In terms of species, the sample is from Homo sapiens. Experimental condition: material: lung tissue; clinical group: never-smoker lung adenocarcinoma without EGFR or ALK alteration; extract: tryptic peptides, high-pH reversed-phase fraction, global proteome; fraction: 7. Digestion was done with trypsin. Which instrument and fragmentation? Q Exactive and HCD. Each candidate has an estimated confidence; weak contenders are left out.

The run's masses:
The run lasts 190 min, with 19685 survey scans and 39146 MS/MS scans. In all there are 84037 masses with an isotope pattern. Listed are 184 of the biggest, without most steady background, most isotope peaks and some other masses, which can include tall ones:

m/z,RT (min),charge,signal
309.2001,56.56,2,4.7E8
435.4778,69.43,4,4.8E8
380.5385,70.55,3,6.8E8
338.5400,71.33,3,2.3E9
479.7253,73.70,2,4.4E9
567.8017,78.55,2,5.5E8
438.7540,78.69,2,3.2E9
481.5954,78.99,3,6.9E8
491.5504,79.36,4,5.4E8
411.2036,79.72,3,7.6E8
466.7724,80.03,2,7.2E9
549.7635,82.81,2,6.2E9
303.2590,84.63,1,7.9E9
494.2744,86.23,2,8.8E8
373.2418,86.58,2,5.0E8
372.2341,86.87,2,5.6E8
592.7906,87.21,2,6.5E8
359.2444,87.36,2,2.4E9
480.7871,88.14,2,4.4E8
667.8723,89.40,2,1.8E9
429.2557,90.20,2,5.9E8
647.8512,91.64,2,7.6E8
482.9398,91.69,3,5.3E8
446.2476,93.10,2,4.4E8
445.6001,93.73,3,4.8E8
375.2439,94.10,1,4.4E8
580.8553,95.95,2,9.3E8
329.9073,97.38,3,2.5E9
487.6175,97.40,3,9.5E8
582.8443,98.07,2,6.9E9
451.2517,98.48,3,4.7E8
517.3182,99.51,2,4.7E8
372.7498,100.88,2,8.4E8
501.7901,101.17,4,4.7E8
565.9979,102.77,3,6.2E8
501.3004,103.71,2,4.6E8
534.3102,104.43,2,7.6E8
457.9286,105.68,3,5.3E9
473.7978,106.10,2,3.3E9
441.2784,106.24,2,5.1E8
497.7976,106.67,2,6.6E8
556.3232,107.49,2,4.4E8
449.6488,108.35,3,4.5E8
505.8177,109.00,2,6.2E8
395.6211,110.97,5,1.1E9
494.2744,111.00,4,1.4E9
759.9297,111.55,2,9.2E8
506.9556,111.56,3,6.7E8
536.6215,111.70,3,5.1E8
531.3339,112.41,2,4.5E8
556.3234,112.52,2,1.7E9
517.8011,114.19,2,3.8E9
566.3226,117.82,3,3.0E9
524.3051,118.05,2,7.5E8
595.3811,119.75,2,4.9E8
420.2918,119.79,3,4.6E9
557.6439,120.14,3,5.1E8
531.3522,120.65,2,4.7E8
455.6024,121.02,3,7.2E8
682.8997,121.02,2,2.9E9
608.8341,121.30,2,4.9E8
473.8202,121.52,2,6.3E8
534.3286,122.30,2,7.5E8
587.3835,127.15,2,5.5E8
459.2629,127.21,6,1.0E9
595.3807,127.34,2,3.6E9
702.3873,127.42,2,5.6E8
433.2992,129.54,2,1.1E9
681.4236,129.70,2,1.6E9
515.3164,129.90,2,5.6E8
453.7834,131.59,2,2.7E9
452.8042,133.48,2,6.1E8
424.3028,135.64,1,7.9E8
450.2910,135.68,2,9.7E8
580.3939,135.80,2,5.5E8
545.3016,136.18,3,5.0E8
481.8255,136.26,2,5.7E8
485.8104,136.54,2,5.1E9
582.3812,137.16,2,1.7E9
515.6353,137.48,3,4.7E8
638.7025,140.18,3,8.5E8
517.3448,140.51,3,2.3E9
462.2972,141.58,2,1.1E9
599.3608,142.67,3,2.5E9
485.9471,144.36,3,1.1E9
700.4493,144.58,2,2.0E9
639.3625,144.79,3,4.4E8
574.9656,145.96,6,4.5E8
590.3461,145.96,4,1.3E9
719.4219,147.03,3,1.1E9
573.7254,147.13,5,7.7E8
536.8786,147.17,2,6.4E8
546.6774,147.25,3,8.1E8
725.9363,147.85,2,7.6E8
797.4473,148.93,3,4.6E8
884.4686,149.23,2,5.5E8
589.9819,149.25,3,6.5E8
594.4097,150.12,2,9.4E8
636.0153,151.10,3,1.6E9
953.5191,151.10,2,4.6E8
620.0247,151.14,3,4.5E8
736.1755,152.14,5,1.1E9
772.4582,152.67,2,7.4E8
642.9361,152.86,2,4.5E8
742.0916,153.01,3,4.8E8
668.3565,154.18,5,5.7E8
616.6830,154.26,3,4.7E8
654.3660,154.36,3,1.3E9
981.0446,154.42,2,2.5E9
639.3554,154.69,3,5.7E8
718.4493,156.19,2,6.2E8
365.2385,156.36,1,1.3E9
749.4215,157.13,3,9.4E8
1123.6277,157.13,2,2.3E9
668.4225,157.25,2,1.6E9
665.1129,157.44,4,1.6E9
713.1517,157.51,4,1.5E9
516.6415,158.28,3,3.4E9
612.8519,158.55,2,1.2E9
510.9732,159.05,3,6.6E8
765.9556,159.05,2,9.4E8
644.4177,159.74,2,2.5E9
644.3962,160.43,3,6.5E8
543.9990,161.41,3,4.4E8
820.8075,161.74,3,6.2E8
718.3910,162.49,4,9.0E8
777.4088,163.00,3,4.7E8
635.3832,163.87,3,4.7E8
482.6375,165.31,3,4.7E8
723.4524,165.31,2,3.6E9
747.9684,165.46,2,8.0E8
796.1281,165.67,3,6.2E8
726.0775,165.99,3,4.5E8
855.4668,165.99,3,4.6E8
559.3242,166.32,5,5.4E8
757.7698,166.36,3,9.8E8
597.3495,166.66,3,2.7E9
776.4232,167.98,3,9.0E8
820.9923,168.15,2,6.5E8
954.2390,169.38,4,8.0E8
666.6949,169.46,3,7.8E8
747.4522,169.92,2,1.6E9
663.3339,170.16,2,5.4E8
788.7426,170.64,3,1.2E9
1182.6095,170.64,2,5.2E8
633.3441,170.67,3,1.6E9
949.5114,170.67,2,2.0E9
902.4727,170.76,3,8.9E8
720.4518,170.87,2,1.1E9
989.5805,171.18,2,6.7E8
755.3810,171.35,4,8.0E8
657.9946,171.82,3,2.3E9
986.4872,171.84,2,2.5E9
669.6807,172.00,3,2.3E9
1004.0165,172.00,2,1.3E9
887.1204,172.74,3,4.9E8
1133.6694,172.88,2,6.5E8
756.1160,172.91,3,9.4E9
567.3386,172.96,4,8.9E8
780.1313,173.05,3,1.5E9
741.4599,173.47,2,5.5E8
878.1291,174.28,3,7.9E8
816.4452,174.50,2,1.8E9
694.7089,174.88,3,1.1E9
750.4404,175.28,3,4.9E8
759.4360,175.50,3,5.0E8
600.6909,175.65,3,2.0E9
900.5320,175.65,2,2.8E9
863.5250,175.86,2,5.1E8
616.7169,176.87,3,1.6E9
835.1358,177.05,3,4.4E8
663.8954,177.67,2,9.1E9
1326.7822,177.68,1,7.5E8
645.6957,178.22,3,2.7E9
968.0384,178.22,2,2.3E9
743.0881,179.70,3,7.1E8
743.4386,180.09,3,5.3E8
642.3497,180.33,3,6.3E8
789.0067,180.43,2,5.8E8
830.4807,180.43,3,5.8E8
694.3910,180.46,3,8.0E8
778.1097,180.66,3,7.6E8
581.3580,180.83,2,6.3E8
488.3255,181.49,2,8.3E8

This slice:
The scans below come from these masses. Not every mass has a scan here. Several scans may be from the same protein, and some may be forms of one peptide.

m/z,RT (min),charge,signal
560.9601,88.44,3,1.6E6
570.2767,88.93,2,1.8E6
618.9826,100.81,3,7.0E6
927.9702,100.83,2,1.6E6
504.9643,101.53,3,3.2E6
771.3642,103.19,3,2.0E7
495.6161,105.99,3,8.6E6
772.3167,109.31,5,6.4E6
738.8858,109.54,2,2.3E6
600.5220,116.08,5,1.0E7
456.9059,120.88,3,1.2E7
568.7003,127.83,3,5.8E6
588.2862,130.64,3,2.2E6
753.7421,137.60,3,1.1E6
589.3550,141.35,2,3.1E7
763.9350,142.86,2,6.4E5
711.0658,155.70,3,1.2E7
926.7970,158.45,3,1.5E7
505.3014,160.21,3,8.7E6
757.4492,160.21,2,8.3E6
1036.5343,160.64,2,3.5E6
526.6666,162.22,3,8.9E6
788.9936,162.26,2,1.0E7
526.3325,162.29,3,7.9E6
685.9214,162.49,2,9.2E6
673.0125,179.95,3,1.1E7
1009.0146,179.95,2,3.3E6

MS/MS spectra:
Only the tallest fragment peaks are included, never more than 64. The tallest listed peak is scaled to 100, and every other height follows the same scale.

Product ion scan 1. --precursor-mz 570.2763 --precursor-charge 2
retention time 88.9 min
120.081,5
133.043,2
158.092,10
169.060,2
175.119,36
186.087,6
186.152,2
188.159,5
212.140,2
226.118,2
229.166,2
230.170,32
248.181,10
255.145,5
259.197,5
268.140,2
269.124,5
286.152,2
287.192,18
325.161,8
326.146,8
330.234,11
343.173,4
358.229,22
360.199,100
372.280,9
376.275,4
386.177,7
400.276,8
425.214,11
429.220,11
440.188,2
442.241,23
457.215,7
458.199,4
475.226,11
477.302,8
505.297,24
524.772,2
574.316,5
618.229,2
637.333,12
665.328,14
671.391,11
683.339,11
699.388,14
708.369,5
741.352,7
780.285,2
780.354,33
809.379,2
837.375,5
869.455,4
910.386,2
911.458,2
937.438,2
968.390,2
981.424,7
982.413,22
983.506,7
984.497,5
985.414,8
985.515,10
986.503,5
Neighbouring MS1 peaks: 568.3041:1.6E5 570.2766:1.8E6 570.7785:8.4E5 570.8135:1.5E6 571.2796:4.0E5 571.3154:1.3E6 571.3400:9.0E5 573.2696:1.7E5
Best hit: (tmt)-GAFC(cam)N(deam)GQR
Confidence: firm
From: Inositol monophosphatase 2 (IMPA2, O14732)
Annotation: 120.08 immonium F | 133.04 immonium C(cam) | 158.09 y_1-NH3 | 175.12 y_1 | 186.09 int. GQ | 230.17 tag ion | 259.20 a_1 | 286.15 y_2-NH3 | 287.19 b_1 | 330.23 a_2 | 343.17 y_3-NH3 | 358.23 b_2 | 360.20 y_3 | 457.22 y_4-H2O | 458.20 y_4-NH3 | 475.23 y_4 | 477.30 a_3 | 505.30 b_3 | 618.23 y_5-NH3 | 637.33 a_4 | 665.33 b_4 | 780.35 b_5 | 809.38 a_6 | 837.38 b_6

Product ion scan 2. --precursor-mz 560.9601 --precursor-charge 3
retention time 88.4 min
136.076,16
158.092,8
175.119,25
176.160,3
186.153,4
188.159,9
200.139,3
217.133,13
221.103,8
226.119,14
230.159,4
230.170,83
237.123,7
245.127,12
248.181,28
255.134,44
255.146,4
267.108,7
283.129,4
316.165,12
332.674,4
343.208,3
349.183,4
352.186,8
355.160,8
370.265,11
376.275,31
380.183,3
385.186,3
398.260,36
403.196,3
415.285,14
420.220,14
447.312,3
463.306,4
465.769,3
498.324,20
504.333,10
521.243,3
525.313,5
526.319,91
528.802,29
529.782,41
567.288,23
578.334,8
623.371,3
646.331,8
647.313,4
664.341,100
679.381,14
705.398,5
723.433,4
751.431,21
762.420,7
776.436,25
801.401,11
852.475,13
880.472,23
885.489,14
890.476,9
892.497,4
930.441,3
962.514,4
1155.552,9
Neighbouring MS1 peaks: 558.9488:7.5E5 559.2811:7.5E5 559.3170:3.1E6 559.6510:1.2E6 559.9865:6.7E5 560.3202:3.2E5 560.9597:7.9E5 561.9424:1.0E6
Best hit: (tmt)-PAQPQEHPFASSR
Confidence: firm
From: Protein transport protein Sec23B (SEC23B, Q15437)
Annotation: 158.09 y_1-NH3 | 175.12 y_1 | 226.12 int. QP | 230.17 tag ion | 245.13 y_2-NH3 | 267.11 int. EH | 316.17 int. PFA | 332.67 y_6^2+ | 349.18 y_3 | 355.16 int. PQE | 370.27 a_2 | 398.26 b_2 | 403.20 y_4-NH3 | 420.22 y_4 | 498.32 a_3 | 521.24 y_9-NH3^2+ | 526.32 b_3 | 567.29 y_5 | 623.37 b_4 | 646.33 y_6-H2O | 647.31 y_6-NH3 | 664.34 y_6 | 723.43 a_5 | 751.43 b_5 | 801.40 y_7 | 852.48 a_6 | 880.47 b_6 | 930.44 y_8 | 1155.55 y_10

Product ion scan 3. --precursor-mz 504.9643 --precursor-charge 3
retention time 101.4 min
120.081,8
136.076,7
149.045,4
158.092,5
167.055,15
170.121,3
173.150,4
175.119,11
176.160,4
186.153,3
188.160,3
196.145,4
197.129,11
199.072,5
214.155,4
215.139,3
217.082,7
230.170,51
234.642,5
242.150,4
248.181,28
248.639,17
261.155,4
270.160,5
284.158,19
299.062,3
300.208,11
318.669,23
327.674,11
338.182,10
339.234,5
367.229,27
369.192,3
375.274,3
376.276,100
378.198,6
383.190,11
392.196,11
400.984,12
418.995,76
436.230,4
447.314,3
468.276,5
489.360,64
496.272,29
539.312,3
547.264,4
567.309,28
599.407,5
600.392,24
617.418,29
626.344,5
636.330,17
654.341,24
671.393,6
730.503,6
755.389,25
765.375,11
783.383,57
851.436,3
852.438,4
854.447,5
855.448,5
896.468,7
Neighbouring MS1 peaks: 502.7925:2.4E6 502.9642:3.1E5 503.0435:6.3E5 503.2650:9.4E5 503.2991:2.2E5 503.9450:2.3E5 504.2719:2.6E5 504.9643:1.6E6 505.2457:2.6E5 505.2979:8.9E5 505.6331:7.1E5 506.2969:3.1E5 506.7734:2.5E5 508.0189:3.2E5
Best hit: (tmt)-HEASEIQIK(tmt)
Confidence: firm
From: Thyroid receptor-interacting protein 11 (TRIP11, Q15643)
Annotation: 199.07 int. SE-H2O | 214.16 int. IQ-CO | 217.08 int. SE | 230.17 tag ion | 242.15 int. IQ | 248.64 b_2^2+ | 284.16 b_3^2+ | 318.67 b_4-H2O^2+ | 327.67 b_4^2+ | 339.23 a_1 | 367.23 b_1 | 376.28 y_1 | 383.19 b_5-H2O^2+ | 392.20 b_5^2+ | 468.28 a_2 | 489.36 y_2 | 496.27 b_2 | 539.31 a_3 | 567.31 b_3 | 599.41 y_3-H2O | 600.39 y_3-NH3 | 617.42 y_3 | 626.34 a_4 | 636.33 b_4-H2O | 654.34 b_4 | 730.50 y_4 | 755.39 a_5 | 765.38 b_5-H2O | 783.38 b_5 | 896.47 b_6

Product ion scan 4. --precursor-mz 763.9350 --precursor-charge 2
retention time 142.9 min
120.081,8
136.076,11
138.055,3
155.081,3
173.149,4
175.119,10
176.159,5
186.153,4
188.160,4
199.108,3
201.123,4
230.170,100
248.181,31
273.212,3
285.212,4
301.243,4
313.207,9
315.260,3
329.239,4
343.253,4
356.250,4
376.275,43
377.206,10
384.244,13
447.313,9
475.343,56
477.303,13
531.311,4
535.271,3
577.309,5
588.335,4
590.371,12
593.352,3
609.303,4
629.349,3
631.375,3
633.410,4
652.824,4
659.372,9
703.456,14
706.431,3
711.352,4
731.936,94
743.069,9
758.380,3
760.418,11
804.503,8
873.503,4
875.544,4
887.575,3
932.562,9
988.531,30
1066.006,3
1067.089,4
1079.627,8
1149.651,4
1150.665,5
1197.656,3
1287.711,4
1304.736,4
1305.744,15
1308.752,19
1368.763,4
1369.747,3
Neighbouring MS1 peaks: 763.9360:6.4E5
Best hit: (tmt)-M(ox)AFGATLDVK(tmt)
Confidence: firm
From: Protein transport protein Sec23B (SEC23B, Q15437)
Annotation: 120.08 immonium F | 230.17 tag ion | 376.28 y_1 | 377.21 b_1 | 384.24 b_2-CH4SO | 475.34 y_2 | 531.31 y_8-H2O^2+ | 588.34 b_4-CH4SO | 590.37 y_3 | 659.37 b_5-CH4SO | 703.46 y_4 | 731.94 p-CH4SO^2+ | 760.42 b_6-CH4SO | 804.50 y_5 | 873.50 b_7-CH4SO | 875.54 y_6 | 932.56 y_7 | 988.53 b_8-CH4SO | 1079.63 y_8 | 1150.67 y_9

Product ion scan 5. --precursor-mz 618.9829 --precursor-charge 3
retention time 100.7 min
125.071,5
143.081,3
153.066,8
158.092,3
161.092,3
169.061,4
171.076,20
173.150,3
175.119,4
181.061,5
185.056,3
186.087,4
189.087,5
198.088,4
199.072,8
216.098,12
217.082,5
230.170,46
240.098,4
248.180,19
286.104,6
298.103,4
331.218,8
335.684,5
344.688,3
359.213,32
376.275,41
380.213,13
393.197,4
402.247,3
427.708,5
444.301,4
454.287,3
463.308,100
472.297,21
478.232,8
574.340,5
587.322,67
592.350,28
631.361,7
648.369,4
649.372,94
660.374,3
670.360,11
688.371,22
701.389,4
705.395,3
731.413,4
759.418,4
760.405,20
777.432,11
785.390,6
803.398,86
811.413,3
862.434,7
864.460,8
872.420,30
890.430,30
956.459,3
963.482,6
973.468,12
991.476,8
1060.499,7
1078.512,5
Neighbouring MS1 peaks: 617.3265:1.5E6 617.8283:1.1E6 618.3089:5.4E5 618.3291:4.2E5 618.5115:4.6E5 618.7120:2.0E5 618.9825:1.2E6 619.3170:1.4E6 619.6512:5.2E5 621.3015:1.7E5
Best hit: (tmt)-EIDTDSTSQGESK(tmt)
Confidence: firm
From: E3 SUMO-protein ligase RanBP2 (RANBP2, P49792)
Annotation: 158.09 int. QG-CO | 161.09 int. ST-CO | 171.08 int. ST-H2O | 186.09 int. QG | 189.09 int. ST | 198.09 int. SQ-H2O | 199.07 int. DT-H2O | 216.10 int. SQ | 217.08 int. DT | 230.17 tag ion | 331.22 a_1 | 359.21 b_1 | 376.28 y_1 | 380.21 y_5-H2O^2+ | 444.30 a_2 | 454.29 b_2-H2O | 463.31 y_2 | 472.30 b_2 | 574.34 y_3-H2O | 587.32 b_3 | 592.35 y_3 | 631.36 y_4-H2O | 649.37 y_4 | 660.37 a_4 | 670.36 b_4-H2O | 688.37 b_4 | 759.42 y_5-H2O | 760.41 y_5-NH3 | 777.43 y_5 | 785.39 b_5-H2O | 803.40 b_5 | 862.43 a_6 | 864.46 y_6 | 872.42 b_6-H2O | 890.43 b_6 | 963.48 a_7 | 973.47 b_7-H2O | 991.48 b_7 | 1060.50 b_8-H2O | 1078.51 b_8

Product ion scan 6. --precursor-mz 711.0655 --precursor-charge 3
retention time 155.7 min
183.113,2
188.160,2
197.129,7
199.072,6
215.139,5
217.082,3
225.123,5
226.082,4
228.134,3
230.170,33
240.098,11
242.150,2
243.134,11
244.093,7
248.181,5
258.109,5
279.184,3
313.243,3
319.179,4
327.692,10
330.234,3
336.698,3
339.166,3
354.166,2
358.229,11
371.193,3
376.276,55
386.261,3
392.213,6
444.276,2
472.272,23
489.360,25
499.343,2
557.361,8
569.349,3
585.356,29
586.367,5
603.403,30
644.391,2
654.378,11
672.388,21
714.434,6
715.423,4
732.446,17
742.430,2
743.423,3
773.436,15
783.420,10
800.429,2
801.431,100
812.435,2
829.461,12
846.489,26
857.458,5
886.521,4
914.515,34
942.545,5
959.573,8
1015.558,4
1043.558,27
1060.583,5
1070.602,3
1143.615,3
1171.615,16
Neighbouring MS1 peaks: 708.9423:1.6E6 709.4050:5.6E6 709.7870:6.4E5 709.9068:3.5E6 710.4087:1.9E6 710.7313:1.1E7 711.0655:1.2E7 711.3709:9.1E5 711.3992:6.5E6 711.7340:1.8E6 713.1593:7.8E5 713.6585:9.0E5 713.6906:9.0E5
Best hit: (tmt)-QNLSELEQLNENLK(tmt) picked at isotope +1
Confidence: firm
From: Thyroid receptor-interacting protein 11 (TRIP11, Q15643)
Annotation: 199.07 int. SE-H2O | 215.14 int. EL-CO | 217.08 int. SE | 225.12 int. EL-H2O | 226.08 int. NE-H2O | 228.13 int. NL | 230.17 tag ion | 240.10 int. EQ-H2O | 242.15 int. QL | 243.13 int. EL | 244.09 int. NE | 258.11 int. EQ | 330.23 a_1 | 358.23 b_1 | 371.19 int. LEQ | 376.28 y_1 | 444.28 a_2 | 472.27 b_2 | 489.36 y_2 | 557.36 a_3 | 585.36 b_3 | 603.40 y_3 | 644.39 a_4 | 654.38 b_4-H2O | 672.39 b_4 | 714.43 y_4-H2O | 715.42 y_4-NH3 | 732.45 y_4 | 773.44 a_5 | 783.42 b_5-H2O | 801.43 b_5 | 829.46 y_5-NH3 | 846.49 y_5 | 886.52 a_6 | 914.52 b_6 | 942.55 y_6-NH3 | 959.57 y_6 | 1015.56 a_7 | 1043.56 b_7 | 1070.60 y_7-NH3 | 1143.62 a_8 | 1171.62 b_8

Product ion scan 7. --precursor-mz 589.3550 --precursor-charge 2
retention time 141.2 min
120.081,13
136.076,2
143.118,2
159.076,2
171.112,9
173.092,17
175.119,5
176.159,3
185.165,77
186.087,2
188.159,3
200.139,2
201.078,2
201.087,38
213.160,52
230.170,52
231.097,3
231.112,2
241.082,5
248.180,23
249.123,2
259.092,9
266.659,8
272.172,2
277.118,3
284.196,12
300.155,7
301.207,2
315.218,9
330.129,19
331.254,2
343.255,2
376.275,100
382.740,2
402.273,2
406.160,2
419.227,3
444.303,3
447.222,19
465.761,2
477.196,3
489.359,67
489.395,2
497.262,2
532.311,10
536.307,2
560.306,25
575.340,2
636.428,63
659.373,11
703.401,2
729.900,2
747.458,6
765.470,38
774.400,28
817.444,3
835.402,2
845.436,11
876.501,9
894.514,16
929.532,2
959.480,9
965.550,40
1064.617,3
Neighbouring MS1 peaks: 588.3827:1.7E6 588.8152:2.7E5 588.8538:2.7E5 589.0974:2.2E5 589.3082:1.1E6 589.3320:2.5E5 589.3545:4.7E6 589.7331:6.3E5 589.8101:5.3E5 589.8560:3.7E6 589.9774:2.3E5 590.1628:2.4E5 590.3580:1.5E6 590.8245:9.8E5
Best hit: IVAEEFLK(tmt)
Confidence: firm
From: Actin-related protein 2/3 complex subunit 4 (ARPC4, P59998)
Annotation: 120.08 immonium F | 143.12 int. VA-CO | 171.11 int. VA | 173.09 int. AE-CO | 185.17 a_2 | 201.09 int. AE | 213.16 b_2 | 230.17 tag ion | 231.10 int. EE-CO | 241.08 int. EE-H2O | 249.12 int. EF-CO | 259.09 int. EE | 277.12 int. EF | 284.20 b_3 | 300.16 int. VAE | 330.13 int. AEE | 376.28 y_1 | 406.16 int. EEF | 477.20 int. AEEF | 489.36 y_2 | 636.43 y_3 | 747.46 y_4-H2O | 765.47 y_4 | 876.50 y_5-H2O | 894.51 y_5 | 965.55 y_6 | 1064.62 y_7

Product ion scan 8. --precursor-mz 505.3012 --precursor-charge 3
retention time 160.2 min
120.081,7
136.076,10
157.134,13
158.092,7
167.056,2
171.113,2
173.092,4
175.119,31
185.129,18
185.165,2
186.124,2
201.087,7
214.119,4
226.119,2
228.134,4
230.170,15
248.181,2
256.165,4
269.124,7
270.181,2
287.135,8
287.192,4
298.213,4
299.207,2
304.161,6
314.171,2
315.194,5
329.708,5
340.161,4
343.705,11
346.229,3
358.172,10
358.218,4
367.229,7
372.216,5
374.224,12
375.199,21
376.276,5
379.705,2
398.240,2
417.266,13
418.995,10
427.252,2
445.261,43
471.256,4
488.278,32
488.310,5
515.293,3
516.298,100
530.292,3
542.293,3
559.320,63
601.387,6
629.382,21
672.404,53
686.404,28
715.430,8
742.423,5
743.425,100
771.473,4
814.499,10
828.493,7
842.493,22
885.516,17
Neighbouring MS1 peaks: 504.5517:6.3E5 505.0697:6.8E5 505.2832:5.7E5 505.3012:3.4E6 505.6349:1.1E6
Best hit: (tmt)-GSAALGGVLALAER
Confidence: firm
From: Mitotic-spindle organizing protein 2A (MZT2A, Q6P582)
Annotation: 157.13 int. AL-CO | 158.09 y_1-NH3 | 171.11 int. LG | 173.09 int. AE-CO | 175.12 y_1 | 185.13 int. AL | 201.09 int. AE | 214.12 int. GGV | 228.13 int. LGG | 230.17 tag ion | 256.17 int. AAL | 270.18 int. GVL | 287.14 y_2-NH3 | 287.19 b_1 | 298.21 int. LAL | 304.16 y_2 | 314.17 int. LAE | 346.23 a_2 | 358.17 y_3-NH3 | 374.22 b_2 | 375.20 y_3 | 417.27 a_3 | 427.25 b_3-H2O | 445.26 b_3 | 471.26 y_4-NH3 | 488.28 y_4 | 516.30 b_4 | 542.29 y_5-NH3 | 559.32 y_5 | 601.39 a_5 | 629.38 b_5 | 672.40 y_6 | 686.40 b_6 | 715.43 a_7 | 743.43 b_7 | 771.47 y_7 | 814.50 a_8 | 828.49 y_8 | 842.49 b_8 | 885.52 y_9

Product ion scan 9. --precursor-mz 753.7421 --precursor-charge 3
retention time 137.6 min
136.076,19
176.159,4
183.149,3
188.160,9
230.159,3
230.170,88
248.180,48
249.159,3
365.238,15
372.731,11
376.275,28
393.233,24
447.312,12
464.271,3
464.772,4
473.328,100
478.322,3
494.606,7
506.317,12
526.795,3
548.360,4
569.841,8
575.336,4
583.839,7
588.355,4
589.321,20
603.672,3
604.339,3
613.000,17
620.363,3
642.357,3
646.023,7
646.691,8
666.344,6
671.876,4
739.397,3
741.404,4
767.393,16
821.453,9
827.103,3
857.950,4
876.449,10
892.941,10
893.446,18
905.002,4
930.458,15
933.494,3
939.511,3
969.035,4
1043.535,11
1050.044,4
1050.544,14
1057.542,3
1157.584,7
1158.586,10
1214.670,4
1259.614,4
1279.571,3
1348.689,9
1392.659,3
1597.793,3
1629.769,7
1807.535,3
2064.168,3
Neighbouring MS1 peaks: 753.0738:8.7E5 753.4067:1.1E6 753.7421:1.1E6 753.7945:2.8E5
Best hit: (tmt)-YIC(cam)TYINVQERDPK(tmt) picked at isotope +2
Confidence: firm
From: E3 SUMO-protein ligase RanBP2 (RANBP2, P49792) (or a close relative)
Annotation: 136.08 immonium Y | 230.17 tag ion | 365.24 a_1 | 372.73 y_4^2+ | 376.28 y_1 | 393.23 b_1 | 473.33 y_2 | 478.32 a_2 | 506.32 b_2 | 588.36 y_3 | 666.34 b_3 | 739.40 a_4 | 767.39 b_4 | 876.45 y_12^2+ | 892.94 b_12^2+ | 893.45 b_12^2+ iso1 | 930.46 b_5 | 1043.54 b_6 | 1157.58 b_7 | 1158.59 b_7 iso1 | 1214.67 y_8

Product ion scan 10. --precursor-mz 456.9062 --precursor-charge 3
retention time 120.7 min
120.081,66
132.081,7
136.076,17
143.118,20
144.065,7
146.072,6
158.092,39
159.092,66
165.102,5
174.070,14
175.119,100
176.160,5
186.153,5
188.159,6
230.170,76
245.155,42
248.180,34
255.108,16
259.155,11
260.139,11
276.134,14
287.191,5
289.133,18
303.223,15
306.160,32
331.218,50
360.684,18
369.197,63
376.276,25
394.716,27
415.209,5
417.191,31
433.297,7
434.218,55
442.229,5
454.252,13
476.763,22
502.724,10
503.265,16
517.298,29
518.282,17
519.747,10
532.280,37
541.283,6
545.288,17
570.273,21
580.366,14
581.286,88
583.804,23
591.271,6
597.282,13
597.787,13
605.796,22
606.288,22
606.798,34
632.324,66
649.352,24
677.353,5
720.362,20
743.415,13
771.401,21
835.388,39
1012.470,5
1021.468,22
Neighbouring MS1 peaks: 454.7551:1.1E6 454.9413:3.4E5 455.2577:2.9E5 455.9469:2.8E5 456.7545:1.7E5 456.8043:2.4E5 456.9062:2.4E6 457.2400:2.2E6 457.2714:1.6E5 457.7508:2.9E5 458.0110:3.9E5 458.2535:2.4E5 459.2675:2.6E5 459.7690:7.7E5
Best hit: (tmt)-TWDRFQMR
Confidence: firm
From: Small ribosomal subunit protein uS10 (RPS20, P60866)
Annotation: 120.08 immonium F | 158.09 y_1-NH3 | 159.09 immonium W | 175.12 y_1 | 230.17 tag ion | 276.13 int. FQ | 289.13 y_2-NH3 | 303.22 a_1 | 306.16 y_2 | 331.22 b_1 | 360.68 y_5-NH3^2+ | 369.20 y_5^2+ | 394.72 b_4^2+ | 417.19 y_3-NH3 | 434.22 y_3 | 517.30 b_2 | 519.75 y_7^2+ | 532.28 b_6^2+ | 581.29 y_4 | 632.32 b_3 | 720.36 y_5-NH3 | 771.40 b_4-NH3 | 835.39 y_6-NH3 | 1021.47 y_7-NH3

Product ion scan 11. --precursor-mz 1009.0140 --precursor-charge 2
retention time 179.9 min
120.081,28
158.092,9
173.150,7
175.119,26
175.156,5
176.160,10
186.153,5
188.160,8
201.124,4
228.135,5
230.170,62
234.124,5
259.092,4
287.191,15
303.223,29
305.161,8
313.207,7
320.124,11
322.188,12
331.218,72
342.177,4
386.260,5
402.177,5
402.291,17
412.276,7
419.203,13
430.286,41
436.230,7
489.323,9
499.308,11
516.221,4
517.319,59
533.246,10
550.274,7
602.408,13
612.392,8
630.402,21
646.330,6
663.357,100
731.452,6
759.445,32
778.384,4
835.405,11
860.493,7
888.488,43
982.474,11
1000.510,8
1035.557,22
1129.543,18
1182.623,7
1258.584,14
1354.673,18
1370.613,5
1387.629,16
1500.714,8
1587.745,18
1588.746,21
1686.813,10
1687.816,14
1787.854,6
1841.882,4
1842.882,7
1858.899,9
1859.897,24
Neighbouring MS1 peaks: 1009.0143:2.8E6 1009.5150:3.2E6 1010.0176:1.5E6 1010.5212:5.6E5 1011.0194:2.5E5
Best hit: (tmt)-TVSIEEFFGDLNNFR
Confidence: firm
From: Protein diaphanous homolog 2 (DIAPH2, O60879)
Annotation: 120.08 immonium F | 158.09 y_1-NH3 | 175.12 y_1 | 201.12 int. SI | 228.14 int. LN | 230.17 tag ion | 259.09 int. EE | 303.22 a_1 | 305.16 y_2-NH3 | 320.12 int. FGD | 322.19 y_2 | 331.22 b_1 | 342.18 int. LNN | 402.29 a_2 | 412.28 b_2-H2O | 419.20 y_3-NH3 | 430.29 b_2 | 436.23 y_3 | 489.32 a_3 | 499.31 b_3-H2O | 517.32 b_3 | 533.25 y_4-NH3 | 550.27 y_4 | 602.41 a_4 | 612.39 b_4-H2O | 630.40 b_4 | 646.33 y_5-NH3 | 663.36 y_5 | 731.45 a_5 | 759.45 b_5 | 778.38 y_6 | 835.41 y_7 | 860.49 a_6 | 888.49 b_6 | 982.47 y_8 | 1000.51 p-NH3^2+ | 1035.56 b_7 | 1129.54 y_9 | 1182.62 b_8 | 1258.58 y_10 | 1354.67 b_10 | 1370.61 y_11-NH3 | 1387.63 y_11 | 1500.71 y_12 | 1587.75 y_13 | 1588.75 y_13 iso1 | 1686.81 y_14 | 1687.82 y_14 iso1

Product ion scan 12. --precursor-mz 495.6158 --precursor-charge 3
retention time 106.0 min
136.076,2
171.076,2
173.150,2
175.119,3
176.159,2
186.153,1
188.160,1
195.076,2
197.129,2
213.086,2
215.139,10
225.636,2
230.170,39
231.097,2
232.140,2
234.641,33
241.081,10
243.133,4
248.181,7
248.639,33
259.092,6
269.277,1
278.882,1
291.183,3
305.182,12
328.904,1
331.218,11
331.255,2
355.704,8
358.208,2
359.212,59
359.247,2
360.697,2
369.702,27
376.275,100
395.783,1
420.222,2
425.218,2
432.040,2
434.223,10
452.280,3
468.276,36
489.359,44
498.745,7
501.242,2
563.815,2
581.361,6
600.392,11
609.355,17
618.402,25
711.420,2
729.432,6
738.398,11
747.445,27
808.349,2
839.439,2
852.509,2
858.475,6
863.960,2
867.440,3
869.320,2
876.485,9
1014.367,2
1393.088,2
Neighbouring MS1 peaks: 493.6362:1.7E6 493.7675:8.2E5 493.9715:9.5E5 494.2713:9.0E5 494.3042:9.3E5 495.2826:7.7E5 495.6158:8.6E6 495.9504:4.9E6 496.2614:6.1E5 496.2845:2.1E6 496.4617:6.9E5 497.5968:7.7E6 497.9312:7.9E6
Best hit: (tmt)-EHLEEEIK(tmt)
Confidence: firm
From: Thyroid receptor-interacting protein 11 (TRIP11, Q15643)
Annotation: 215.14 int. LE-CO | 230.17 tag ion | 231.10 int. EE-CO | 241.08 int. EE-H2O | 243.13 int. LE | 248.64 b_2^2+ | 259.09 int. EE | 305.18 b_3^2+ | 331.22 a_1 | 359.21 b_1 | 359.25 y_1-NH3 | 360.70 b_4-H2O^2+ | 369.70 b_4^2+ | 376.28 y_1 | 425.22 b_5-H2O^2+ | 434.22 b_5^2+ | 468.28 a_2 | 489.36 y_2 | 498.75 b_6^2+ | 563.82 y_7^2+ | 581.36 a_3 | 600.39 y_3-H2O | 609.36 b_3 | 618.40 y_3 | 729.43 y_4-H2O | 738.40 b_4 | 747.45 y_4 | 839.44 a_5 | 858.48 y_5-H2O | 867.44 b_5 | 876.49 y_5

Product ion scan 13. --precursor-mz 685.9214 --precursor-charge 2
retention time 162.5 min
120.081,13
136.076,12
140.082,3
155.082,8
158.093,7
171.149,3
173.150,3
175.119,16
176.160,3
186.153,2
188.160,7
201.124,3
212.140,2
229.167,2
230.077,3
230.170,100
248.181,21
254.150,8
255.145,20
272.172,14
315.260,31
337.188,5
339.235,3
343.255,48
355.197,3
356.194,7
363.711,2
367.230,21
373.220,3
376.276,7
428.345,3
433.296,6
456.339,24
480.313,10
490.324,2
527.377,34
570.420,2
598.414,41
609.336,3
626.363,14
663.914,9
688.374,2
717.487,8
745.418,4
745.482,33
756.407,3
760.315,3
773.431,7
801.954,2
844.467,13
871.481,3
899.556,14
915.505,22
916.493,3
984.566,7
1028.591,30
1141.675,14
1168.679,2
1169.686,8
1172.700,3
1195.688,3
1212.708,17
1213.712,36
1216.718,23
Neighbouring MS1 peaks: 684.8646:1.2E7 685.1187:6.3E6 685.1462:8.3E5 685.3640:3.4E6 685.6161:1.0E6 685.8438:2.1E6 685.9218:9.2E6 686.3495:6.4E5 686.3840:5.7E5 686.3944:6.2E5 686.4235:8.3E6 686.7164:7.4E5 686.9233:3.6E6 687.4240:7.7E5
Best hit: (tmt)-LLAAFPGVTPR
Confidence: firm
From: Nischarin (NISCH, Q9Y2I1)
Annotation: 120.08 immonium F | 155.08 int. PG | 158.09 y_1-NH3 | 175.12 y_1 | 201.12 int. VT | 230.17 tag ion | 254.15 int. PGV | 255.15 y_2-NH3 | 272.17 y_2 | 315.26 a_1 | 343.26 b_1 | 355.20 int. PGVT | 356.19 y_3-NH3 | 373.22 y_3 | 428.35 a_2 | 456.34 b_2 | 527.38 b_3 | 570.42 a_4 | 598.41 b_4 | 609.34 y_6-NH3 | 626.36 y_6 | 717.49 a_5 | 745.48 b_5 | 756.41 y_7-NH3 | 773.43 y_7 | 844.47 y_8 | 899.56 b_7 | 915.51 y_9 | 1028.59 y_10

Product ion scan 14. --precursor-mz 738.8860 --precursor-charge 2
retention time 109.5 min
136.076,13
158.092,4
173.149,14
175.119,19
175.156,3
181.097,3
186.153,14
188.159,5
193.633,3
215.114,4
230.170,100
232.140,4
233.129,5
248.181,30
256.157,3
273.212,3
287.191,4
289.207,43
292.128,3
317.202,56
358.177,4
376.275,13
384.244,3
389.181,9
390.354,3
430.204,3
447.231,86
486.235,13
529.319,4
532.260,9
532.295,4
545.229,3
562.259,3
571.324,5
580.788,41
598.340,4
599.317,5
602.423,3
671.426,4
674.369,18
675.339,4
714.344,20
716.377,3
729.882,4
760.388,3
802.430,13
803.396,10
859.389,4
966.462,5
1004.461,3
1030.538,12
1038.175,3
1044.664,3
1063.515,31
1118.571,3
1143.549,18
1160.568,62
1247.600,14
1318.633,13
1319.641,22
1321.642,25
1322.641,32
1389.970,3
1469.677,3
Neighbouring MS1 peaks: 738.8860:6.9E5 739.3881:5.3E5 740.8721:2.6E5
Best hit: (tmt)-SPPYQLDSQGR
Confidence: firm
From: Basal cell adhesion molecule (BCAM, P50895)
Annotation: 136.08 immonium Y | 158.09 y_1-NH3 | 175.12 y_1 | 215.11 y_2-NH3 | 230.17 tag ion | 232.14 y_2 | 289.21 a_1 | 292.13 int. YQ | 317.20 b_1 | 358.18 int. PPY | 389.18 int. PYQ | 430.20 y_4-NH3 | 447.23 y_4 | 486.24 int. PPYQ | 532.26 y_9^2+ | 545.23 y_5-NH3 | 562.26 y_5 | 580.79 y_10^2+ | 599.32 int. PPYQL | 674.37 b_4 | 675.34 y_6 | 714.34 int. PPYQLD | 729.88 p-H2O^2+ | 802.43 b_5 | 803.40 y_7 | 966.46 y_8 | 1030.54 b_7 | 1063.52 y_9 | 1143.55 y_10-NH3 | 1160.57 y_10

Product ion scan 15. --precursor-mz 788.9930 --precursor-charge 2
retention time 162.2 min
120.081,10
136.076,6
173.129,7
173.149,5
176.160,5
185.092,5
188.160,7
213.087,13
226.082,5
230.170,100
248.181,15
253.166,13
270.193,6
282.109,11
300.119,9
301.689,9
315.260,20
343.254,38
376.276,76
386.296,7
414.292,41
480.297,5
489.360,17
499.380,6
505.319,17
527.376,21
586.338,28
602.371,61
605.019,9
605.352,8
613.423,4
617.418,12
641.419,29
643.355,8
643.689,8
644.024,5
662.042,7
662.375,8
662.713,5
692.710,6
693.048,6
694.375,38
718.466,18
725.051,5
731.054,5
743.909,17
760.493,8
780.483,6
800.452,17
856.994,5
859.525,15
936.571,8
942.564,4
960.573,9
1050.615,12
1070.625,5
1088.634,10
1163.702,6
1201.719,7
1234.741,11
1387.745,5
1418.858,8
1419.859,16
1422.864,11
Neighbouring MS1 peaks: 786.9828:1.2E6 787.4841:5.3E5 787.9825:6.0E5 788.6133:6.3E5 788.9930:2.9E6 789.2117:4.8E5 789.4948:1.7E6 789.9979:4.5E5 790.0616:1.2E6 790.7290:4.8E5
Best hit: (tmt)-LALNFATQIK(tmt)
Confidence: firm
From: Protein diaphanous homolog 2 (DIAPH2, O60879)
Annotation: 120.08 immonium F | 230.17 tag ion | 315.26 a_1 | 343.25 b_1 | 376.28 y_1 | 386.30 a_2 | 414.29 b_2 | 489.36 y_2 | 499.38 a_3 | 527.38 b_3 | 613.42 a_4 | 617.42 y_3 | 641.42 b_4 | 718.47 y_4 | 780.48 p-NH3^2+ | 859.53 b_6 | 936.57 y_6 | 942.56 b_7-H2O | 960.57 b_7 | 1050.62 y_7 | 1070.63 b_8-H2O | 1088.63 b_8 | 1163.70 y_8 | 1201.72 b_9 | 1234.74 y_9

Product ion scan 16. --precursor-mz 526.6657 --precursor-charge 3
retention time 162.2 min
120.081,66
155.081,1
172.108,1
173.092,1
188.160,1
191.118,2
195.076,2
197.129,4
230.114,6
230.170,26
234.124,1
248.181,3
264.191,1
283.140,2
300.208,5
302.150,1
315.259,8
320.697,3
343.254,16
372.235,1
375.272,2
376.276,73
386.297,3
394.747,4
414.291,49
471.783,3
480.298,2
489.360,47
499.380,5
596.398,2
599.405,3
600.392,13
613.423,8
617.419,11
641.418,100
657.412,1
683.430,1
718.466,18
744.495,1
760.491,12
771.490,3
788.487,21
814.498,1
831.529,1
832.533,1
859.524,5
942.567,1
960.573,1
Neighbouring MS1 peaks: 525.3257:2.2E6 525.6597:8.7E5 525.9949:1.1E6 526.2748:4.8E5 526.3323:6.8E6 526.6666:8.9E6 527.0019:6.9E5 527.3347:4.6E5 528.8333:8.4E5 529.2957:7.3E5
Best hit: (tmt)-LALNFATQIK(tmt) picked at isotope +1
Confidence: firm
From: Protein diaphanous homolog 2 (DIAPH2, O60879)
Annotation: 120.08 immonium F | 155.08 int. AT-H2O | 173.09 int. AT | 230.11 int. TQ | 230.17 tag ion | 315.26 a_1 | 343.25 b_1 | 376.28 y_1 | 386.30 a_2 | 414.29 b_2 | 489.36 y_2 | 499.38 a_3 | 599.41 y_3-H2O | 600.39 y_3-NH3 | 613.42 a_4 | 617.42 y_3 | 641.42 b_4 | 718.47 y_4 | 760.49 a_5 | 771.49 y_5-H2O | 788.49 b_5 | 831.53 a_6 | 832.53 a_6 iso1 | 859.52 b_6 | 942.57 b_7-H2O | 960.57 b_7

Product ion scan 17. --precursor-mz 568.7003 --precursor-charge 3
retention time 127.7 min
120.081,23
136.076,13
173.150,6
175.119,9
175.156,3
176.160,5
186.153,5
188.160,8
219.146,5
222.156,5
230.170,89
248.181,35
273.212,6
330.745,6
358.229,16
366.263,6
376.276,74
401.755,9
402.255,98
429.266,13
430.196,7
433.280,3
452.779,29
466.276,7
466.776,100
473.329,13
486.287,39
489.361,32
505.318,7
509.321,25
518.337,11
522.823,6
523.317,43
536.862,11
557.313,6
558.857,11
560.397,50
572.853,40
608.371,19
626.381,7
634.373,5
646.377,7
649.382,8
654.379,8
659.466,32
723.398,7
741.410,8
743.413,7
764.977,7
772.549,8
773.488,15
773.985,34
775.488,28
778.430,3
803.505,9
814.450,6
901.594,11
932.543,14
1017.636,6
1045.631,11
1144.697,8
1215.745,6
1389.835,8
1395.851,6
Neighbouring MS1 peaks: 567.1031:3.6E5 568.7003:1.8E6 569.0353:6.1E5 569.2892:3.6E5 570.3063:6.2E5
Best hit: (tmt)-K(tmt)TDEIVALK(tmt)
Confidence: firm
From: Cyclin-dependent kinase 11A (CDK11A, Q9UQ88) (or a close relative)
Annotation: 230.17 tag ion | 376.28 y_1 | 402.26 b_3^2+ | 466.78 b_4^2+ | 489.36 y_2 | 523.32 b_5^2+ | 560.40 y_3 | 572.85 b_6^2+ | 608.37 b_7^2+ | 659.47 y_4 | 772.55 y_5 | 803.51 b_3 | 901.59 y_6 | 932.54 b_4 | 1017.64 a_5 | 1045.63 b_5 | 1144.70 b_6 | 1215.75 b_7

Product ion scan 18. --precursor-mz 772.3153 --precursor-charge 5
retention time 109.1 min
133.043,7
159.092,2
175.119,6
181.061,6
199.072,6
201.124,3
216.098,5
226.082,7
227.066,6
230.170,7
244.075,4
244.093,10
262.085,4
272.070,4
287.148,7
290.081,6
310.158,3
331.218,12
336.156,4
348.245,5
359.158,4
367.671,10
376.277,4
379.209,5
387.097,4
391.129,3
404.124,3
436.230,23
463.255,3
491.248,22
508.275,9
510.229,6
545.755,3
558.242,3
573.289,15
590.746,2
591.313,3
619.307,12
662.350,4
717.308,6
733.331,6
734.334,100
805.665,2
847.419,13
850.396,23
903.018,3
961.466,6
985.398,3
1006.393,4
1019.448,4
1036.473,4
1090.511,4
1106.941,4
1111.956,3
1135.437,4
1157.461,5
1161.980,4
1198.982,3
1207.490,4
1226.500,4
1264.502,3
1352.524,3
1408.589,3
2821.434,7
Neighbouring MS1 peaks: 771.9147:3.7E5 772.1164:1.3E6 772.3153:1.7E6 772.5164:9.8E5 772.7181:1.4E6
Best hit: (tmt)-TC(cam)QDINEC(cam)ETTNEC(cam)REDEM(ox)C(cam)WNYHGGFR picked at isotope +1
Confidence: good
From: EGF-containing fibulin-like extracellular matrix protein 1 (EFEMP1, Q12805)
Annotation: 133.04 immonium C(cam) | 159.09 immonium W | 175.12 y_1 | 216.10 int. TN | 230.17 tag ion | 244.09 int. QD | 262.09 int. EC(cam)-CO | 272.07 int. EC(cam)-H2O | 287.15 y_5^2+ | 290.08 int. EC(cam) | 331.22 b_1 | 379.21 y_3 | 391.13 int. C(cam)ET | 404.12 int. C(cam)QD | 436.23 y_4 | 463.26 a_2 | 491.25 b_2 | 510.23 y_8-NH3^2+ | 573.29 y_5 | 591.31 a_3 | 619.31 b_3 | 717.31 b_4-NH3 | 734.33 b_4 | 847.42 b_5 | 850.40 y_7 | 961.47 b_6 | 1019.45 y_8-NH3 | 1036.47 y_8 | 1090.51 b_7 | 1408.59 y_11-CH4SO

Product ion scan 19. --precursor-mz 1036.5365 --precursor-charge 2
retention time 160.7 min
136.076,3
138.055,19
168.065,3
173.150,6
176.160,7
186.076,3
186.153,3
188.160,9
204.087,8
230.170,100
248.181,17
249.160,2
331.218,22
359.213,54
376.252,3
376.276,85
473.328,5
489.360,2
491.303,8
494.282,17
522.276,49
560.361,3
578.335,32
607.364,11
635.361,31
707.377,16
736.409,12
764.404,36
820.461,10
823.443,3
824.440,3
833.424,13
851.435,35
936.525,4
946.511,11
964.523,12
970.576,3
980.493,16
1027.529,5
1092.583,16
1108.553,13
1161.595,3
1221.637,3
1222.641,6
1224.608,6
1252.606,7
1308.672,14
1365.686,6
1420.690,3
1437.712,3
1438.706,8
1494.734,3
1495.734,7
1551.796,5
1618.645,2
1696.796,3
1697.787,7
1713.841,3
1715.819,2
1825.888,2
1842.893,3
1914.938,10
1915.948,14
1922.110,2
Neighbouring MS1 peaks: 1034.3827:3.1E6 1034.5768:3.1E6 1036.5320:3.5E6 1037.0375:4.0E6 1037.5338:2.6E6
Best hit: (tmt)-EYLESLQC(cam)LESDK(tmt)
Confidence: firm
From: E3 SUMO-protein ligase RanBP2 (RANBP2, P49792) (or a close relative)
Annotation: 136.08 immonium Y | 230.17 tag ion | 331.22 a_1 | 359.21 b_1 | 376.28 y_1 | 491.30 y_2 | 494.28 a_2 | 522.28 b_2 | 578.34 y_3 | 607.36 a_3 | 635.36 b_3 | 707.38 y_4 | 736.41 a_4 | 764.40 b_4 | 820.46 y_5 | 823.44 a_5 | 833.42 b_5-H2O | 851.44 b_5 | 936.53 a_6 | 946.51 b_6-H2O | 964.52 b_6 | 980.49 y_6 | 1027.53 p-H2O^2+ | 1092.58 b_7 | 1108.55 y_7 | 1221.64 y_8 | 1224.61 a_8 | 1252.61 b_8 | 1308.67 y_9 | 1365.69 b_9 | 1420.69 y_10-NH3 | 1437.71 y_10 | 1494.73 b_10 | 1696.80 b_12

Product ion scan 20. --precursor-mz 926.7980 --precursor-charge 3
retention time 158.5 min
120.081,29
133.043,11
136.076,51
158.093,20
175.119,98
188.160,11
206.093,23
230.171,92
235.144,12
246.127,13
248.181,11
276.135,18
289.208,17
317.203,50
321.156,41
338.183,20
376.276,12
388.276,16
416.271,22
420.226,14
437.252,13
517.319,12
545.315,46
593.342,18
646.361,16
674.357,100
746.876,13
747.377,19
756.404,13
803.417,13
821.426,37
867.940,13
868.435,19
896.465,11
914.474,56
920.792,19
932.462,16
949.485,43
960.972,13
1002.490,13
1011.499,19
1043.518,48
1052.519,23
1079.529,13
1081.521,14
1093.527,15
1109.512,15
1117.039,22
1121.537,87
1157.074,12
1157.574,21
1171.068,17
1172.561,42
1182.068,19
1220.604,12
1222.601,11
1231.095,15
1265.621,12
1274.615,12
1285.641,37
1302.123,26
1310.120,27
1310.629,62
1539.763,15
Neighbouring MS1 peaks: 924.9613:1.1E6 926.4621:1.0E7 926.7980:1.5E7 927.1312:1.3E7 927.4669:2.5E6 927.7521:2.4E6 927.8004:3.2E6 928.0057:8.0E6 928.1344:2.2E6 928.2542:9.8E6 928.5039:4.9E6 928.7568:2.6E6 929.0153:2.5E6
Best hit: (tmt)-SVEEFQC(cam)LNRIEEGTYGVVYR picked at isotope +1
Confidence: firm
From: Cyclin-dependent kinase 11A (CDK11A, Q9UQ88) (or a close relative)
Annotation: 120.08 immonium F | 133.04 immonium C(cam) | 136.08 immonium Y | 158.09 y_1-NH3 | 175.12 y_1 | 230.17 tag ion | 276.14 int. FQ | 289.21 a_1 | 317.20 b_1 | 321.16 y_2-NH3 | 338.18 y_2 | 388.28 a_2 | 416.27 b_2 | 420.23 y_3-NH3 | 437.25 y_3 | 517.32 a_3 | 545.32 b_3 | 593.34 y_5 | 646.36 a_4 | 674.36 b_4 | 746.88 b_10^2+ | 747.38 b_10^2+ iso1 | 756.40 y_6 | 803.42 b_11^2+ | 821.43 b_5 | 867.94 b_12^2+ | 868.44 b_12^2+ iso1 | 896.47 y_8-H2O | 914.47 y_8 | 920.79 p-NH3^3+ | 932.46 b_13^2+ | 949.49 b_6 | 960.97 b_14^2+ | 1002.49 b_15-H2O^2+ | 1011.50 b_15^2+ | 1043.52 y_9 | 1052.52 y_17^2+ | 1081.52 a_7 | 1109.51 b_7 | 1117.04 y_18^2+ | 1121.54 b_17^2+ | 1171.07 b_18^2+ | 1172.56 y_10 | 1220.60 b_19^2+ | 1222.60 b_8 | 1231.10 y_20^2+ | 1285.64 y_11

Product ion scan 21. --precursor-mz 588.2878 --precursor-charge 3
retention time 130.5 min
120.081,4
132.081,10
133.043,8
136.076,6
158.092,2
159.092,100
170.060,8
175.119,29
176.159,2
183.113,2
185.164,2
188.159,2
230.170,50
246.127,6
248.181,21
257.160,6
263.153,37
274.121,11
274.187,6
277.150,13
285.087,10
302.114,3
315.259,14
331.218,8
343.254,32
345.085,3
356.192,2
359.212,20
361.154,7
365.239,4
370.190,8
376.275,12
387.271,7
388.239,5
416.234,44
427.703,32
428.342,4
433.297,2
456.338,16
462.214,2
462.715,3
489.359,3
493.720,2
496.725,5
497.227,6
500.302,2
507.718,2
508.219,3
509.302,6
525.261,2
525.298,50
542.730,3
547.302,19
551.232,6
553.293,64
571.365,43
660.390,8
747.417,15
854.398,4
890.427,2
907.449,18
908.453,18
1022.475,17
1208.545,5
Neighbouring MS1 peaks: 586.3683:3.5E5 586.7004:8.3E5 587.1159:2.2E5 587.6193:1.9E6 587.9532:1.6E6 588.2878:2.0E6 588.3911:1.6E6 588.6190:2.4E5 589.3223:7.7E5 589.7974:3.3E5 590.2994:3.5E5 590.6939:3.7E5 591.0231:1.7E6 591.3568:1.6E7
Best hit: (tmt)-EGHWDC(cam)SIC(cam)LVR picked at isotope +2
Confidence: firm
From: E3 SUMO-protein ligase RanBP2 (RANBP2, P49792)
Annotation: 133.04 immonium C(cam) | 158.09 y_1-NH3 | 159.09 immonium W | 175.12 y_1 | 230.17 tag ion | 246.13 int. IC(cam)-CO | 257.16 y_2-NH3 | 274.12 int. IC(cam) | 274.19 y_2 | 277.15 b_3^2+ | 302.11 int. WD | 331.22 a_1 | 359.21 b_1 | 361.15 int. C(cam)SI | 370.19 b_4^2+ | 387.27 y_3 | 388.24 a_2 | 416.23 b_2 | 427.70 b_5^2+ | 507.72 b_6^2+ | 508.22 b_6^2+ iso1 | 525.30 a_3 | 547.30 y_4 | 551.23 b_7^2+ | 553.29 b_3 | 660.39 y_5 | 747.42 y_6 | 854.40 b_5 | 890.43 y_7-NH3 | 907.45 y_7 | 908.45 y_7 iso1 | 1022.48 y_8 | 1208.55 y_9

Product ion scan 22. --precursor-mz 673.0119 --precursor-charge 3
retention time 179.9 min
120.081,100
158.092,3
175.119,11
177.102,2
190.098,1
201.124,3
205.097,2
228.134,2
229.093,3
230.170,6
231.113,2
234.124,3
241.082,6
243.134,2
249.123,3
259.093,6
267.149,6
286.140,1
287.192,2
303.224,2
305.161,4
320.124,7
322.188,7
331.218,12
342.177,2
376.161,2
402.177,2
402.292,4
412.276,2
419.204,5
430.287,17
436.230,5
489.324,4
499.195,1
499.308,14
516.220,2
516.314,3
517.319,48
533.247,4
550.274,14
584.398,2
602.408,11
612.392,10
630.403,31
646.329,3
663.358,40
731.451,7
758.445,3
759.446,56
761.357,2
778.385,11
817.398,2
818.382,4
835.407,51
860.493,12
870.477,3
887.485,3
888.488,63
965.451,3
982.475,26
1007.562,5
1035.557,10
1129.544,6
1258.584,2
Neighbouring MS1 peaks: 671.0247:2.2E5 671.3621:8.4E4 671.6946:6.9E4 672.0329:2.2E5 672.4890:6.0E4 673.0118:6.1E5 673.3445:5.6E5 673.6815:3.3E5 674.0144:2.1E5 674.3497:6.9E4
The same neutral mass as scan 11, in a different charge state and at about the same time. Recurring here: scan 11's y_3, y_4, y_5, y_6, y_7, y_8, y_9 and y_10.
Best hit: (tmt)-TVSIEEFFGDLNNFR
Confidence: firm
From: Protein diaphanous homolog 2 (DIAPH2, O60879)
Annotation: 120.08 immonium F | 158.09 y_1-NH3 | 175.12 y_1 | 177.10 int. FG-CO | 201.12 int. SI | 205.10 int. FG | 228.13 int. LN | 229.09 int. NN | 230.17 tag ion | 241.08 int. EE-H2O | 243.13 int. IE | 259.09 int. EE | 286.14 int. GDL | 303.22 a_1 | 305.16 y_2-NH3 | 320.12 int. FGD | 322.19 y_2 | 331.22 b_1 | 342.18 int. LNN | 376.16 int. NNF | 402.29 a_2 | 412.28 b_2-H2O | 419.20 y_3-NH3 | 430.29 b_2 | 436.23 y_3 | 489.32 a_3 | 499.31 b_3-H2O | 517.32 b_3 | 533.25 y_4-NH3 | 550.27 y_4 | 602.41 a_4 | 612.39 b_4-H2O | 630.40 b_4 | 646.33 y_5-NH3 | 663.36 y_5 | 731.45 a_5 | 759.45 b_5 | 761.36 y_6-NH3 | 778.39 y_6 | 817.40 y_7-H2O | 818.38 y_7-NH3 | 835.41 y_7 | 860.49 a_6 | 870.48 b_6-H2O | 888.49 b_6 | 965.45 y_8-NH3 | 982.48 y_8 | 1007.56 a_7 | 1035.56 b_7 | 1129.54 y_9 | 1258.58 y_10

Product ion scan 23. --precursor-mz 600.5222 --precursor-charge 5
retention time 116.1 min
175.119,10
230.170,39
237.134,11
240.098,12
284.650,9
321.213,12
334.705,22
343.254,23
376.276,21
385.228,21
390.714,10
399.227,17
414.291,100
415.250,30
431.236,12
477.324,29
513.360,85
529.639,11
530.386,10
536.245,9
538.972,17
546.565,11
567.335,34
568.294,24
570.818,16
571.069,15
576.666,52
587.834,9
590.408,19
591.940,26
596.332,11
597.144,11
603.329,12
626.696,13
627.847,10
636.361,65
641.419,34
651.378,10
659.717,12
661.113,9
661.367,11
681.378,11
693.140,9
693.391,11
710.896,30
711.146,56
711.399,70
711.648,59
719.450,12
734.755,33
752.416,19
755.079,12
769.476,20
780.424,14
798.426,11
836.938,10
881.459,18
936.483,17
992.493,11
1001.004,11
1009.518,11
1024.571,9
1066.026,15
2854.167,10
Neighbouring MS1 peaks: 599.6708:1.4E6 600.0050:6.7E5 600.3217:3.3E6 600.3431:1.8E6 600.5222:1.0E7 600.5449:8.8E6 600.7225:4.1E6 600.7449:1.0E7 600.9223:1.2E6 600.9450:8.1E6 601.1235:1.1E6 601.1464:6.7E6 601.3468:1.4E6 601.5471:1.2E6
Best hit: (tmt)-LAVQQVEEAQQLREHQEALHQQR picked at isotope +1
Confidence: firm
From: Golgi integral membrane protein 4 (GOLIM4, O00461)
Annotation: 175.12 y_1 | 230.17 tag ion | 284.65 y_4^2+ | 343.25 b_1 | 414.29 b_2 | 431.24 y_3 | 513.36 b_3 | 568.29 y_4 | 641.42 b_4 | 681.38 y_5 | 752.42 y_6 | 769.48 b_5 | 836.94 y_13^2+ | 881.46 y_7 | 936.48 y_15^2+ | 992.49 y_8-NH3 | 1001.00 y_16^2+ | 1009.52 y_8

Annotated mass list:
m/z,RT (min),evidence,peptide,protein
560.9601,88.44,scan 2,(tmt)-PAQPQEHPFASSR,SEC23B
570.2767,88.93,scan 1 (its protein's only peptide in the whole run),(tmt)-GAFC(cam)N(deam)GQR,IMPA2 (rests on one peptide)
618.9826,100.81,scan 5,(tmt)-EIDTDSTSQGESK(tmt),RANBP2
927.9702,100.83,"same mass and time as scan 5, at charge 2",(tmt)-EIDTDSTSQGESK(tmt),RANBP2
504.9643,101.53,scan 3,(tmt)-HEASEIQIK(tmt),TRIP11
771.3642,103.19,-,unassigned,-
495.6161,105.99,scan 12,(tmt)-EHLEEEIK(tmt),TRIP11
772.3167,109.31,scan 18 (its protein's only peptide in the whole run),(tmt)-TC(cam)QDINEC(cam)ETTNEC(cam)REDEM(ox)C(cam)WNYHGGFR picked at isotope +1,EFEMP1 (rests on one peptide)
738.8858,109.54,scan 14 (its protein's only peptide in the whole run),(tmt)-SPPYQLDSQGR,BCAM (rests on one peptide)
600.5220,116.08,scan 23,(tmt)-LAVQQVEEAQQLREHQEALHQQR picked at isotope +1,GOLIM4
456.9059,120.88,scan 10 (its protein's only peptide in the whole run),(tmt)-TWDRFQMR,RPS20 (rests on one peptide)
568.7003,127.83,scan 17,(tmt)-K(tmt)TDEIVALK(tmt),CDK11A (or a close relative)
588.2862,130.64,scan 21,(tmt)-EGHWDC(cam)SIC(cam)LVR picked at isotope +2,RANBP2
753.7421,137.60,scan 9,(tmt)-YIC(cam)TYINVQERDPK(tmt) picked at isotope +2,RANBP2 (or a close relative)
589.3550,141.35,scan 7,IVAEEFLK(tmt),ARPC4
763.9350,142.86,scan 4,(tmt)-M(ox)AFGATLDVK(tmt),SEC23B
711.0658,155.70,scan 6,(tmt)-QNLSELEQLNENLK(tmt) picked at isotope +1,TRIP11
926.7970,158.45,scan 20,(tmt)-SVEEFQC(cam)LNRIEEGTYGVVYR picked at isotope +1,CDK11A (or a close relative)
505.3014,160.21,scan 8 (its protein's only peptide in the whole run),(tmt)-GSAALGGVLALAER,MZT2A (rests on one peptide)
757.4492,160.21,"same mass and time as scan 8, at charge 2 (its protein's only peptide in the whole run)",(tmt)-GSAALGGVLALAER,MZT2A (rests on one peptide)
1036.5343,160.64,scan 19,(tmt)-EYLESLQC(cam)LESDK(tmt),RANBP2 (or a close relative)
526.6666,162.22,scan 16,(tmt)-LALNFATQIK(tmt) picked at isotope +1,DIAPH2
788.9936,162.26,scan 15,(tmt)-LALNFATQIK(tmt),DIAPH2
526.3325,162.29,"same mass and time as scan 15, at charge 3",(tmt)-LALNFATQIK(tmt),DIAPH2
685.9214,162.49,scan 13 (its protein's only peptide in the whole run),(tmt)-LLAAFPGVTPR,NISCH (rests on one peptide)
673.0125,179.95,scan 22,(tmt)-TVSIEEFFGDLNNFR,DIAPH2
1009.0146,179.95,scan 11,(tmt)-TVSIEEFFGDLNNFR,DIAPH2

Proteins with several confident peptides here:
- Scans 2 and 4: 2 peptides of Protein transport protein Sec23B (SEC23B, Q15437). These scans cover residues 218-230 and 402-411 of its 767 residues.
- Scans 3, 6 and 12: 3 peptides of Thyroid receptor-interacting protein 11 (TRIP11, Q15643). These scans cover residues 82-90, 656-669 and 906-913 of its 1979 residues.
- Scans 5, 9, 19 and 21: 4 peptides of E3 SUMO-protein ligase RanBP2 (RANBP2, P49792). These scans cover residues 48-61, 213-225, 1416-1427 and 2824-2836 of its 3224 residues. 2 of the peptides could also come from a close relative.
- Scans 11, 15, 16 and 22: 2 peptides of Protein diaphanous homolog 2 (DIAPH2, O60879). These scans cover residues 674-683 and 985-999 of its 1101 residues.
- Scans 17 and 20: 2 peptides of Cyclin-dependent kinase 11A (CDK11A, Q9UQ88). These scans cover residues 422-442 and 447-455 of its 783 residues. Each could also come from a close relative.